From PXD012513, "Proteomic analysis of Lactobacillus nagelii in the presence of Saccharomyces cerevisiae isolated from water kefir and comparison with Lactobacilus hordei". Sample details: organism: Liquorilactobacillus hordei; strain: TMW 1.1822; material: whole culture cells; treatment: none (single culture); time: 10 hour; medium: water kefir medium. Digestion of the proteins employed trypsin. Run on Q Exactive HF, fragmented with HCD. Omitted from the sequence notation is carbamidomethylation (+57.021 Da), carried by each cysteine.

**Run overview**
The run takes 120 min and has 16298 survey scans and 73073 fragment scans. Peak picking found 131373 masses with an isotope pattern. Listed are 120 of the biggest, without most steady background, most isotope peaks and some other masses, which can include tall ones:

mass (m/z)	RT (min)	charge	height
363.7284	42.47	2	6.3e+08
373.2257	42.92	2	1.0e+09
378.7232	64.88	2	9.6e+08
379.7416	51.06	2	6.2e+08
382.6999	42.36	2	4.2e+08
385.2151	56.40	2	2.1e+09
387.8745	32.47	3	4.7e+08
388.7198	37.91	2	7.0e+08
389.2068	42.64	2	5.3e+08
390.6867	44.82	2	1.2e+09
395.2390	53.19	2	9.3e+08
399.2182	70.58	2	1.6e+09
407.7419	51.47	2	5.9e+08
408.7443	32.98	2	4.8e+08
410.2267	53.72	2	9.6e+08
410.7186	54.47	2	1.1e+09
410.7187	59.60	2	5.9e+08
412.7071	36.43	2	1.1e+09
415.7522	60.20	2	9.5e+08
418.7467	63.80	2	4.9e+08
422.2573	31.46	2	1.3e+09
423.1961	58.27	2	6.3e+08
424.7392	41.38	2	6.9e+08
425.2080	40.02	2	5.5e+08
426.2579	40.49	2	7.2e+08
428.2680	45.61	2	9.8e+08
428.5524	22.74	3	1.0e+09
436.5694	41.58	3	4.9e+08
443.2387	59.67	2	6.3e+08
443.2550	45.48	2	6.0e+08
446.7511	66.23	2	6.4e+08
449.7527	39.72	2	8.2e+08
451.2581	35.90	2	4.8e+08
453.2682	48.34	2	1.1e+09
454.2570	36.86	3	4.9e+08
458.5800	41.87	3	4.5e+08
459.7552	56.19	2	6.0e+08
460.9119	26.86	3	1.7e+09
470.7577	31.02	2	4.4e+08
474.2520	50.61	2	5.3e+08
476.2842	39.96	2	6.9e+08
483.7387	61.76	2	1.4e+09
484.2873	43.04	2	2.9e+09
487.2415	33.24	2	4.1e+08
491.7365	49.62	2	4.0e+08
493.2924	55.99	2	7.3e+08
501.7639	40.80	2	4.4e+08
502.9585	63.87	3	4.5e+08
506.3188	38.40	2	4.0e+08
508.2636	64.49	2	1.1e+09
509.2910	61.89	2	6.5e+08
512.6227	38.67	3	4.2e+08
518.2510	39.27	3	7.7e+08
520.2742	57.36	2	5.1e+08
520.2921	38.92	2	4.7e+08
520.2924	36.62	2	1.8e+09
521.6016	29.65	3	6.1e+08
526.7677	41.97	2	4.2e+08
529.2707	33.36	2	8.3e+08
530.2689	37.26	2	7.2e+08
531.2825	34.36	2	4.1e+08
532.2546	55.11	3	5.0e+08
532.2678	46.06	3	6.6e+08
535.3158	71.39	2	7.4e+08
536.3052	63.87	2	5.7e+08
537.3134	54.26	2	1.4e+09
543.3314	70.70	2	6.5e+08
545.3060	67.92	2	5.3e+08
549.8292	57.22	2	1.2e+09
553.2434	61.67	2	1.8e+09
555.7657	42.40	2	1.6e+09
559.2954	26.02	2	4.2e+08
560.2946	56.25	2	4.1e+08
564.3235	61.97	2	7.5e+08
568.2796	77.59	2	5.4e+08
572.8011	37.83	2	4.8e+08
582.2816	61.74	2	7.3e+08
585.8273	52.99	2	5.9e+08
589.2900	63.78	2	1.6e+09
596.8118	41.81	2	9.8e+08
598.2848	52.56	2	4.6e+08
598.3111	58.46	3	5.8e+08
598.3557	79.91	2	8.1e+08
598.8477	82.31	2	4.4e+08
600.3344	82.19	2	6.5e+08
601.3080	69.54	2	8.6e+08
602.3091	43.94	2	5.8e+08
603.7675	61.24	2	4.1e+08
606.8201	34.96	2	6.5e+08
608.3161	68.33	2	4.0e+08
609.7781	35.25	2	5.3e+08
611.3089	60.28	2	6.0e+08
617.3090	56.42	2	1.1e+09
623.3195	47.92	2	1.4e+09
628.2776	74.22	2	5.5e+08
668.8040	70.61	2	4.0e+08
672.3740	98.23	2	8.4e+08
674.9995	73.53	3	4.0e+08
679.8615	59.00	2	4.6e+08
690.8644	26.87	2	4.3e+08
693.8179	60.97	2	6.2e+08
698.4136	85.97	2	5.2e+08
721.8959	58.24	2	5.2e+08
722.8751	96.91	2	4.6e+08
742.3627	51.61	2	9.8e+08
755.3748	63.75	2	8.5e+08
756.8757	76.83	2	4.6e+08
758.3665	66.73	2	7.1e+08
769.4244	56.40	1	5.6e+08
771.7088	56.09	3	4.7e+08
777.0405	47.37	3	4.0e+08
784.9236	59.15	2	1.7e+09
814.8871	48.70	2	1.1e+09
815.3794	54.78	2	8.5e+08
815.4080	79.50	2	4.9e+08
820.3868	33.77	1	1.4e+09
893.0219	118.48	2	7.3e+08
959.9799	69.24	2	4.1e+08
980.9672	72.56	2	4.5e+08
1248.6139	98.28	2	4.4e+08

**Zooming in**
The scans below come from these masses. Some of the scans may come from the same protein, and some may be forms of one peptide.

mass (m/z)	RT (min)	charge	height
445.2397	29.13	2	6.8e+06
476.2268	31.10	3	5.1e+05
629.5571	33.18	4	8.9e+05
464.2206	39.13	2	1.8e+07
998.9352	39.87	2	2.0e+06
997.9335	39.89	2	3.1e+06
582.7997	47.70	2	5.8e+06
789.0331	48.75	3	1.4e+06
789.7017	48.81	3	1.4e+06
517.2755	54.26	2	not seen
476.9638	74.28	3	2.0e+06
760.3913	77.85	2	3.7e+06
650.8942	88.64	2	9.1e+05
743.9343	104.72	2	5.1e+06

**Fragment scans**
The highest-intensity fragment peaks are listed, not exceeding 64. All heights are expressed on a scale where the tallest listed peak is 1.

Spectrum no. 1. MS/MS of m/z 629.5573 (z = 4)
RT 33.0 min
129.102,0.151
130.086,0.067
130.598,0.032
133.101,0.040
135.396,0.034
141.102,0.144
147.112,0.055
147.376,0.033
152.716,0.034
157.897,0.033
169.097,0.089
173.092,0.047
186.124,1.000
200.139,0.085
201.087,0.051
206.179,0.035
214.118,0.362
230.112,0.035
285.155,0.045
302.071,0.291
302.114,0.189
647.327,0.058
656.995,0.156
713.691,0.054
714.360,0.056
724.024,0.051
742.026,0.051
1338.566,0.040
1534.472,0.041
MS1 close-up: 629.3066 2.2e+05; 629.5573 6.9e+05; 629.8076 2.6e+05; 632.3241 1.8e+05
What it could be: unassigned

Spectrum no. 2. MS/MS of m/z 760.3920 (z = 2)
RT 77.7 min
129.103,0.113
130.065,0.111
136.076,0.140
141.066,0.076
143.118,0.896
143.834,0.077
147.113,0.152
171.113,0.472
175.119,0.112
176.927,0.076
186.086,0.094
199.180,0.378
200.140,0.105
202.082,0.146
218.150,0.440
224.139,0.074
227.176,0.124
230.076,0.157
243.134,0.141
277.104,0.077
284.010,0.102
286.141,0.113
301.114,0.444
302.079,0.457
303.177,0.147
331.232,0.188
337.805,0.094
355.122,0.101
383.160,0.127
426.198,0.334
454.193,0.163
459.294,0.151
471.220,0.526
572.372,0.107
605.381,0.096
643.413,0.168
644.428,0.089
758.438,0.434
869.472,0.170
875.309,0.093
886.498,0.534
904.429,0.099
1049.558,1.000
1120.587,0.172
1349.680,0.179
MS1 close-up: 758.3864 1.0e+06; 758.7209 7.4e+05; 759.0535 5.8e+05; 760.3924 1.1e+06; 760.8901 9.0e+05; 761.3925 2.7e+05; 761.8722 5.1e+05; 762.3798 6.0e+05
What it could be:
#1 AVDNAYQDALQIAK [0.99]
Source protein: DNA repair protein RecN (BSQ49_06800, A0A3Q8CKE1, Liquorilactobacillus hordei)
Peak identities:
129.103  y1-H2O
136.076  imm Y
143.118  a2
147.113  y1
171.113  b2
186.086  int. NA
200.140  y2-H2O
202.082  int. DN-CO
218.150  y2
230.076  int. DN
286.141  b3
301.114  int. DNA
331.232  y3
383.160  b4-NH3
454.193  b5-NH3
459.294  y4
471.220  b5
572.372  y5
643.413  y6
758.438  y7
869.472  y8-NH3
886.498  y8
1049.558  y9
1120.587  y10
1349.680  y12

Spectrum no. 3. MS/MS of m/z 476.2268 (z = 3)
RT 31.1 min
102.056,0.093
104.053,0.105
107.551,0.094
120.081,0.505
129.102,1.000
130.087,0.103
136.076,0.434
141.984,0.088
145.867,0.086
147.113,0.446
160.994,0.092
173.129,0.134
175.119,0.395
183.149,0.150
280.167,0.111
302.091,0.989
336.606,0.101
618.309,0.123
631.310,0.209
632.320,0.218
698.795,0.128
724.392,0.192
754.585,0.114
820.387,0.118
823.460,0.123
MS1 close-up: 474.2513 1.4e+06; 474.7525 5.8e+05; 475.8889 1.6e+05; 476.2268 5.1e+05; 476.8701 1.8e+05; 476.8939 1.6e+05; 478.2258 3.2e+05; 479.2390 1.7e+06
What it could be: unidentified

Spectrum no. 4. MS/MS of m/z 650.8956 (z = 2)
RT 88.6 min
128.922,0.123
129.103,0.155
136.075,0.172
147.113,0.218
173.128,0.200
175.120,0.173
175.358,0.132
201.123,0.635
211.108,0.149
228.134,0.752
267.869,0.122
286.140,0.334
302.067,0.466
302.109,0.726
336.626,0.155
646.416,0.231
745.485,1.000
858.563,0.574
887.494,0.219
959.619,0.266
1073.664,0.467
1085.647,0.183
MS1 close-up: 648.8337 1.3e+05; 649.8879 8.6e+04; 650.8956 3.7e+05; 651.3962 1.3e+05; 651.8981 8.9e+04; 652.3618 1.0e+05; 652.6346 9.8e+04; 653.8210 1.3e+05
What it could be:
#1 INNTLVTLTALK [0.99]
Source protein: DNA repair protein RecN (BSQ49_06800, A0A3Q8CKE1, Liquorilactobacillus hordei)
Peak identities:
129.103  y1-H2O
147.113  y1
173.128  int. VT-CO
201.123  int. VT
211.108  b2-NH3
228.134  b2
646.416  y6
745.485  y7
858.563  y8
959.619  y9
1073.664  y10

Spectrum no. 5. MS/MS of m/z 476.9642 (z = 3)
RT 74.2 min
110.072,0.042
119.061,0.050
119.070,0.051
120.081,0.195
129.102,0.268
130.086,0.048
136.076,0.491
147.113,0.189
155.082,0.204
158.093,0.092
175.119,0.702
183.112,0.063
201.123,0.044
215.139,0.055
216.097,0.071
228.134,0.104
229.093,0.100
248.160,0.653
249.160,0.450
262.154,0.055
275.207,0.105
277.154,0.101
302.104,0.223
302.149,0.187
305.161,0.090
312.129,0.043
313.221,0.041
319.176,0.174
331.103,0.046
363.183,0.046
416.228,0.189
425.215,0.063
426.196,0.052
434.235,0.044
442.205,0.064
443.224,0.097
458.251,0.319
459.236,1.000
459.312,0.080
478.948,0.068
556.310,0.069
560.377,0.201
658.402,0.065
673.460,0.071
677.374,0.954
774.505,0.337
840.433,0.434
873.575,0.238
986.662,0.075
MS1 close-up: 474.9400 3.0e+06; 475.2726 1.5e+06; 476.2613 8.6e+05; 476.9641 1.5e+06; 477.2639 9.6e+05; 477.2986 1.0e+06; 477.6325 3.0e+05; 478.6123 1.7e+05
Against scan 4, the neutral mass is about 128.09 Da heavier. Recurring here: that scan's b2 and y1. Shifted by that mass: that scan's y6 to 774.505 (y7 here), y7 to 873.575 (y8 here), y8 to 986.662 (y9 here).
What it could be:
#1 INNTLVTLTALKK [0.99]
Source protein: DNA repair protein RecN (BSQ49_06800, A0A3Q8CKE1, Liquorilactobacillus hordei)
Peak identities:
129.102  y1-H2O
130.086  y1-NH3
147.113  y1
228.134  b2
275.207  y2
425.215  b4-H2O
426.196  b4-NH3
443.224  b4
556.310  b5
560.377  y5
658.402  y12^2
673.460  y6
774.505  y7
873.575  y8
986.662  y9

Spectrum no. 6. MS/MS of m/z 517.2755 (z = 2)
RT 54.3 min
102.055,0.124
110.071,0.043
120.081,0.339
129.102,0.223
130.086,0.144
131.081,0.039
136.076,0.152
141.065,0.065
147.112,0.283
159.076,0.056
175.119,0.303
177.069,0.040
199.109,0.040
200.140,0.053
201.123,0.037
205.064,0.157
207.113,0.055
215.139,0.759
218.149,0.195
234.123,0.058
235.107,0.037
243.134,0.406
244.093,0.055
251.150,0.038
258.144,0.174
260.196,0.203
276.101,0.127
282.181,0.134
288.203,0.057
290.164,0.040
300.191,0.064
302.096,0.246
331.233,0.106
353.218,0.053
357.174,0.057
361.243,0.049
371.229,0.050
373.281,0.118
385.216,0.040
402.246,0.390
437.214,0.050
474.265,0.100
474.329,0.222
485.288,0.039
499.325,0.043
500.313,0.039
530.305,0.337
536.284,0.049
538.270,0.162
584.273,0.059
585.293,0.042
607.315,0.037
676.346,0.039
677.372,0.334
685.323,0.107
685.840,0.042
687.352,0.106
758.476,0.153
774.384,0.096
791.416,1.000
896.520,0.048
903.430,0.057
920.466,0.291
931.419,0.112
What it could be:
#1 LENFQNIR [0.99]
Source protein: DNA repair protein RecN (BSQ49_06800, A0A3Q8CKE1, Liquorilactobacillus hordei)
Peak identities:
102.055  imm E
120.081  imm F
175.119  y1
215.139  a2
243.134  b2
244.093  int. EN
288.203  y2
357.174  b3
385.216  y3-NH3
402.246  y3
530.305  y4
677.372  y5
774.384  y6-NH3
791.416  y6
903.430  y7-NH3
920.466  y7
Looks chimeric with: ADIHVASADEPM(+15.99)FK (3+), giving y1 147.112, b4 437.214, b5 536.284, y4 538.270, b6 607.315

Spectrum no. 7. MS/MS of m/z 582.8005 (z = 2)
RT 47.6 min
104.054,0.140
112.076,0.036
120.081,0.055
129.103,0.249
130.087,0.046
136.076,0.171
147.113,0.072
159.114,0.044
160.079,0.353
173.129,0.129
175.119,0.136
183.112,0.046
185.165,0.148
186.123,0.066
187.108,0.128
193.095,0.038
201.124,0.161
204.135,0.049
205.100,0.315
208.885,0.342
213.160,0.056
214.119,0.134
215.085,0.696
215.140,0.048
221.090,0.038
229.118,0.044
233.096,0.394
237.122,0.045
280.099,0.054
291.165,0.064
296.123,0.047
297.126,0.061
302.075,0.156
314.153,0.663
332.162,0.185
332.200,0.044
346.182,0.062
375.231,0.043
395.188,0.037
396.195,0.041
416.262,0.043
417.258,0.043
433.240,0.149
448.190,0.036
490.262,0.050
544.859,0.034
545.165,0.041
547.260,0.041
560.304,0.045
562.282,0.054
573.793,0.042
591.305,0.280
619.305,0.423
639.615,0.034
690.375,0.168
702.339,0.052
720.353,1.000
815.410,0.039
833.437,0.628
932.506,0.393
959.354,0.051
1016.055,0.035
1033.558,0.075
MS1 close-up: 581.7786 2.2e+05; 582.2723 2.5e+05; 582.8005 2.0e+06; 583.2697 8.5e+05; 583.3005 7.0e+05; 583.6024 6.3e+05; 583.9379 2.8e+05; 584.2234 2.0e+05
What it could be:
#1 MTVLTGETGAGK [0.99]
Source protein: DNA repair protein RecN (BSQ49_06800, A0A3Q8CKE1, Liquorilactobacillus hordei)
Peak identities:
104.054  imm M
129.103  y1-H2O
130.087  y1-NH3
147.113  y1
173.129  int. TV-CO
183.112  int. TV-H2O
185.165  int. VL-CO
186.123  y2-H2O
187.108  y2-NH3
201.124  int. TV
204.135  y2
205.100  a2
213.160  int. VL
215.085  b2-H2O
215.140  int. LT
233.096  b2
314.153  b3-H2O
332.162  b3
433.240  y5
562.282  y6
573.793  precursor-H2O^2
619.305  y7
702.339  y8-H2O
720.353  y8
833.437  y9
932.506  y10
1033.558  y11

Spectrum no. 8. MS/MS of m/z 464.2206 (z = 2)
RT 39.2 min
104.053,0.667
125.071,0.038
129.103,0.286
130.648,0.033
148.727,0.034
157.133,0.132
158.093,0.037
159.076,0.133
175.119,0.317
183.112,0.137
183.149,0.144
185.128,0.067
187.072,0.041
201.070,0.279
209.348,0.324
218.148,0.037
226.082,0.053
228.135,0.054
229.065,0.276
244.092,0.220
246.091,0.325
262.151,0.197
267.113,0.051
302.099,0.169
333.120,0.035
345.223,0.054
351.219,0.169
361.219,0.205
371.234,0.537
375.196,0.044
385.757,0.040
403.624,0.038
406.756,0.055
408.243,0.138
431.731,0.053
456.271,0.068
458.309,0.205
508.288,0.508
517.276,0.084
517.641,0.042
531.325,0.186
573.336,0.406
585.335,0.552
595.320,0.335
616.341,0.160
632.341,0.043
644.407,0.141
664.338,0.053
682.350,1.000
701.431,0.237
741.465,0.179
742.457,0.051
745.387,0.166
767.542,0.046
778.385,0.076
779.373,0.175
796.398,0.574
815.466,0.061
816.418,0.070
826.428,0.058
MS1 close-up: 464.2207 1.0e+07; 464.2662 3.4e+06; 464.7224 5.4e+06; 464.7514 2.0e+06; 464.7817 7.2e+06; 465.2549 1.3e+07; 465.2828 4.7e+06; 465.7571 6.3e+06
What it could be:
#1 MNSSFVSR [0.99]
Source protein: ECF transporter S component (BSQ49_02950, A0A3Q8C8X2, Liquorilactobacillus hordei)
Peak identities:
104.053  imm M
158.093  y1-NH3
175.119  y1
229.065  b2-NH3
246.091  b2
262.151  y2
333.120  b3
361.219  y3
508.288  y4
595.320  y5
664.338  y6-H2O
682.350  y6
778.385  y7-H2O
779.373  y7-NH3
796.398  y7
Looks chimeric with: LNKDLGLR (2+), giving b2 228.135, y3 345.223, y4 458.309, y5 573.336, y6 701.431

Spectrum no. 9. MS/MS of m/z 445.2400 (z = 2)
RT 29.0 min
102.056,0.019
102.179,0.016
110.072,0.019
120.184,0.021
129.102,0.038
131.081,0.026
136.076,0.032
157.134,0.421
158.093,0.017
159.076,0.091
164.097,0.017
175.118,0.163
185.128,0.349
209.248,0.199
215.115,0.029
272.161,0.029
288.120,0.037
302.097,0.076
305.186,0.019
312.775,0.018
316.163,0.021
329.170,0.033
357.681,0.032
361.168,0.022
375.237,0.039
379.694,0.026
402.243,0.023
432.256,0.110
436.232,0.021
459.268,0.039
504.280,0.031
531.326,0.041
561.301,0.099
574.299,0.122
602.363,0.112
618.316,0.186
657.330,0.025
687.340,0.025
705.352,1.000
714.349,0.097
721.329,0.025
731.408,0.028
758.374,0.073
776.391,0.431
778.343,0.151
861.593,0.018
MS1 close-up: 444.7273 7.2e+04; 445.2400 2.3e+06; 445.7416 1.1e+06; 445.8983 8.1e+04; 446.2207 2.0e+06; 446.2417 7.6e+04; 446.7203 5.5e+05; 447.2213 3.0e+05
What it could be:
#1 IASGGELSR [0.99]
Source protein: DNA repair protein RecN (BSQ49_06800, A0A3Q8CKE1, Liquorilactobacillus hordei)
Peak identities:
102.056  imm E
131.081  int. AS-CO
157.134  a2
158.093  y1-NH3
159.076  int. AS
175.118  y1
185.128  b2
272.161  b3
375.237  y3
379.694  y8-H2O^2
436.232  precursor-H2O^2
504.280  y4
561.301  y5
618.316  y6
687.340  y7-H2O
705.352  y7
758.374  y8-H2O
776.391  y8

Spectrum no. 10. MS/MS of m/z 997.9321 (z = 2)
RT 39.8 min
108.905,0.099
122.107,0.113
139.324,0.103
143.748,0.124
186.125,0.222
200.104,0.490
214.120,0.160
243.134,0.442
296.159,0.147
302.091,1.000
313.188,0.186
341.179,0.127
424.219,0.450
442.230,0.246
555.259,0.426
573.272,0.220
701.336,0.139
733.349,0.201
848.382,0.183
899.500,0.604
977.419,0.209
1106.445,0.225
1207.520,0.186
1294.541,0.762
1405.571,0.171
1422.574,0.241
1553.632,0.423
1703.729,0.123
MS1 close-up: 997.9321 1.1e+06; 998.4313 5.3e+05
What it could be:
#1 ELAQMQSTEEDSENQQK [0.99]
Source protein: DNA repair protein RecN (BSQ49_06800, A0A3Q8CKE1, Liquorilactobacillus hordei)
Peak identities:
200.104  int. AQ
243.134  b2
296.159  b3-H2O
313.188  int. LAQ
424.219  b4-H2O
442.230  b4
555.259  b5-H2O
573.272  b5
701.336  b6
733.349  y6
848.382  y7
977.419  y8
1106.445  y9
1207.520  y10
1294.541  y11
1405.571  y12-NH3
1422.574  y12
1553.632  y13

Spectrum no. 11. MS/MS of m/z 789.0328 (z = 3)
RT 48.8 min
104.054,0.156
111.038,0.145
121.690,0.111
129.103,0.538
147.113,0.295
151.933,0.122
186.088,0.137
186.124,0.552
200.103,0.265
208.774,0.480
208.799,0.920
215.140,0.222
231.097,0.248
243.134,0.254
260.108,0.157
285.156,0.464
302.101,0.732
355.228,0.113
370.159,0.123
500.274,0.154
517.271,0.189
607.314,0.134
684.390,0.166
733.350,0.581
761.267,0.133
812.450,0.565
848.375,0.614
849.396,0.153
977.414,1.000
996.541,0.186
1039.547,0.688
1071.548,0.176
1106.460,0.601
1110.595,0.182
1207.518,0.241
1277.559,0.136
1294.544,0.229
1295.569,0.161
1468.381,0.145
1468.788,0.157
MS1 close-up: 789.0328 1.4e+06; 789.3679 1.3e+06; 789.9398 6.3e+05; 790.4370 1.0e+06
Compared with scan 10, the neutral mass is about 370.23 Da heavier. Shared peaks include that scan's y6, y7, y8, y9, y10 and y11. Moved by the same mass: scan 10's b4 to 812.450 (b7 here), b6 to 1071.548 (b9 here).
What it could be:
#1 IEKELAQMQSTEEDSENQQK [0.99]
Source protein: DNA repair protein RecN (BSQ49_06800, A0A3Q8CKE1, Liquorilactobacillus hordei)
Peak identities:
104.054  imm M
129.103  y1-H2O
147.113  y1
200.103  int. AQ
215.140  a2
231.097  int. TE
243.134  b2
260.108  int. QM
500.274  b4
517.271  y4
684.390  b6
733.350  y6
812.450  b7
848.375  y7
977.414  y8
1071.548  b9
1106.460  y9
1207.518  y10
1294.544  y11

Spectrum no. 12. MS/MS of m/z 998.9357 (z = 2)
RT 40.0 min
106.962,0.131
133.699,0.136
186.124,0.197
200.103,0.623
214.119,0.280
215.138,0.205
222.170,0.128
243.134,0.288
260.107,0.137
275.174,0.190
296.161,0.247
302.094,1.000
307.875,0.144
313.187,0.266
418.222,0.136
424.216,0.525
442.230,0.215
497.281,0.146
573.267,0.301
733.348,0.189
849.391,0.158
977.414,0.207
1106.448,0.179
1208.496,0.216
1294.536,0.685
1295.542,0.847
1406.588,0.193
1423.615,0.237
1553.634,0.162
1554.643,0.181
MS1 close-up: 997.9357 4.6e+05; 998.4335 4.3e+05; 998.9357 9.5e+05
What it could be:
#1 ELAQMQSTEEDSENQQK as its M+2 isotope [0.99]
Source protein: DNA repair protein RecN (BSQ49_06800, A0A3Q8CKE1, Liquorilactobacillus hordei)
Peak identities:
215.138  a2
243.134  b2
275.174  y2
296.161  b3-H2O
313.187  int. LAQ
424.216  b4-H2O
442.230  b4
573.267  b5
733.348  y6
977.414  y8
1106.448  y9
1294.536  y11
1295.542  y11 isotope
1553.634  y13
1554.643  y13 isotope

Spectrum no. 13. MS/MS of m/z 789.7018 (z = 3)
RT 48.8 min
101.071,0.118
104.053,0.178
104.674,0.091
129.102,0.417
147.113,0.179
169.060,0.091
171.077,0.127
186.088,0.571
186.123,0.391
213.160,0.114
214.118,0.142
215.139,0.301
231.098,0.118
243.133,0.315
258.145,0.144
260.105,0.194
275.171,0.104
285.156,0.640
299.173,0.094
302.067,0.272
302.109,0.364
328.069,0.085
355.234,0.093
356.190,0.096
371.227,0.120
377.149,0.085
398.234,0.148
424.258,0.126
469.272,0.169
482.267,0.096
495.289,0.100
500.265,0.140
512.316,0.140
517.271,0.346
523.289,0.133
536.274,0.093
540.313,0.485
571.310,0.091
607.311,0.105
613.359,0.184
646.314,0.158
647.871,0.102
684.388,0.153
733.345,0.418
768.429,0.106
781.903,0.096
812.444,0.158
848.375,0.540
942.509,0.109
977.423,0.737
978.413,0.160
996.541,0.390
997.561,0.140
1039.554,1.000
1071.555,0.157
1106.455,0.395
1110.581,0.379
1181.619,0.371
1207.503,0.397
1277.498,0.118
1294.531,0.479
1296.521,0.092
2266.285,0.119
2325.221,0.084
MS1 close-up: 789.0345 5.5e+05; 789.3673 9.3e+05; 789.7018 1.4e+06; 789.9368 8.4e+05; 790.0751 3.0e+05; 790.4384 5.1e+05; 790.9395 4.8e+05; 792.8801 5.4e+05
What it could be:
#1 IEKELAQMQSTEEDSENQQK as its M+2 isotope [0.99]
Source protein: DNA repair protein RecN (BSQ49_06800, A0A3Q8CKE1, Liquorilactobacillus hordei)
Peak identities:
101.071  imm Q
104.053  imm M
129.102  y1-H2O
147.113  y1
215.139  a2
231.098  int. TE
243.133  b2
258.145  y2-NH3
260.105  int. QM
275.171  y2
371.227  b3
482.267  b4-H2O
500.265  b4
517.271  y4
536.274  b9^2
613.359  b5
646.314  y5
684.388  b6
733.345  y6
812.444  b7
848.375  y7
977.423  y8
1071.555  b9
1106.455  y9
1207.503  y10
1277.498  y11-NH3
1294.531  y11

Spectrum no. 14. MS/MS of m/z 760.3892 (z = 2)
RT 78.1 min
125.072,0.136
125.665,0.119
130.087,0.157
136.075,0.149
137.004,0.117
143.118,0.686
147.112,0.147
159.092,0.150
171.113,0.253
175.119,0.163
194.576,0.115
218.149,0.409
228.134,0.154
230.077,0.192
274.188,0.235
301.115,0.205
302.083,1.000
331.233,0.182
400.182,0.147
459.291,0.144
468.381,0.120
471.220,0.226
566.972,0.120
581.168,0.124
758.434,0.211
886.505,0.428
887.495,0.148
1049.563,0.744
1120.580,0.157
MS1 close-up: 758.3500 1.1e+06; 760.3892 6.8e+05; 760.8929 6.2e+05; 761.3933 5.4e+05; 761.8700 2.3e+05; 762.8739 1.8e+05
The same precursor as scan 2 and at about the same time. Recurring here: scan 2's y1, y2, y3, y4, y7, y8, y9 and y10.
What it could be:
#1 AVDNAYQDALQIAK [0.99]
Source protein: DNA repair protein RecN (BSQ49_06800, A0A3Q8CKE1, Liquorilactobacillus hordei)
Peak identities:
130.087  y1-NH3
136.075  imm Y
143.118  a2
147.112  y1
171.113  b2
218.149  y2
230.077  int. DN
301.115  int. DNA
331.233  y3
400.182  b4
459.291  y4
471.220  b5
758.434  y7
886.505  y8
1049.563  y9
1120.580  y10

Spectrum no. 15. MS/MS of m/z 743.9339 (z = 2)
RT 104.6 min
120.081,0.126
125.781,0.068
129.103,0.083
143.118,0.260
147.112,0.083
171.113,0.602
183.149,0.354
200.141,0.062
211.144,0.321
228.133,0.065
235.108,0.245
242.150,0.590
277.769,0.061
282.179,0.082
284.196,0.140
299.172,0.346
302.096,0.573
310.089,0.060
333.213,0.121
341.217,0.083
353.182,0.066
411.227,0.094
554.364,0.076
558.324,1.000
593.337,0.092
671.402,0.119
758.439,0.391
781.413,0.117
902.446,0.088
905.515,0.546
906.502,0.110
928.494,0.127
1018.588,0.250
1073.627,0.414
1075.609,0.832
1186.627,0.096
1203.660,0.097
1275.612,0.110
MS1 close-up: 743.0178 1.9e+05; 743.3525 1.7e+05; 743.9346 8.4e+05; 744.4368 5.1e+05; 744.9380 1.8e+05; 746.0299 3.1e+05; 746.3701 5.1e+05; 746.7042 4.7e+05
What it could be:
#1 AVLQGLFSLPQSVK [0.99]
Source protein: DNA repair protein RecN (BSQ49_06800, A0A3Q8CKE1, Liquorilactobacillus hordei)
Peak identities:
120.081  imm F
129.103  y1-H2O
143.118  a2
147.112  y1
171.113  b2
183.149  int. LP-CO
211.144  int. LP
235.108  int. FS
242.150  int. LQ
284.196  b3
299.172  int. LQG
333.213  y3
341.217  int. VLQ
558.324  y5
593.337  y11-H2O^2
671.402  y6
758.439  y7
905.515  y8
1018.588  y9
1075.609  y10
1186.627  y11-NH3
1203.660  y11

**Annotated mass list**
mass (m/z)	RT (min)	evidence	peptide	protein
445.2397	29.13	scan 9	IASGGELSR	DNA repair protein RecN (A0A3Q8CKE1)
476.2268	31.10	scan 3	unlabelled	-
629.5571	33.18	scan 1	unlabelled	-
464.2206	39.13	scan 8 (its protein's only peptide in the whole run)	MNSSFVSR	ECF transporter S component (A0A3Q8C8X2) (rests on one peptide)
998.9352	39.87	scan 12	ELAQMQSTEEDSENQQK as its M+2 isotope	DNA repair protein RecN (A0A3Q8CKE1)
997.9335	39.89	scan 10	ELAQMQSTEEDSENQQK	DNA repair protein RecN (A0A3Q8CKE1)
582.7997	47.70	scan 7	MTVLTGETGAGK	DNA repair protein RecN (A0A3Q8CKE1)
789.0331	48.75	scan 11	IEKELAQMQSTEEDSENQQK	DNA repair protein RecN (A0A3Q8CKE1)
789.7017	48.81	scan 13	IEKELAQMQSTEEDSENQQK as its M+2 isotope	DNA repair protein RecN (A0A3Q8CKE1)
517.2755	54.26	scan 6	LENFQNIR	DNA repair protein RecN (A0A3Q8CKE1)
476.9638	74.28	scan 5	INNTLVTLTALKK	DNA repair protein RecN (A0A3Q8CKE1)
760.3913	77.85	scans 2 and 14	AVDNAYQDALQIAK	DNA repair protein RecN (A0A3Q8CKE1)
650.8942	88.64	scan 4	INNTLVTLTALK	DNA repair protein RecN (A0A3Q8CKE1)
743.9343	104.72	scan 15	AVLQGLFSLPQSVK	DNA repair protein RecN (A0A3Q8CKE1)

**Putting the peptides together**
- Scans 2, 4, 5, 6, 7, 9, 10, 11, 12, 13, 14 and 15: 9 peptides of DNA repair protein RecN (BSQ49_06800, A0A3Q8CKE1, Liquorilactobacillus hordei). These scans cover residues 24-35, 62-75, 108-120, 219-226, 330-363 and 431-439 of its 560 residues.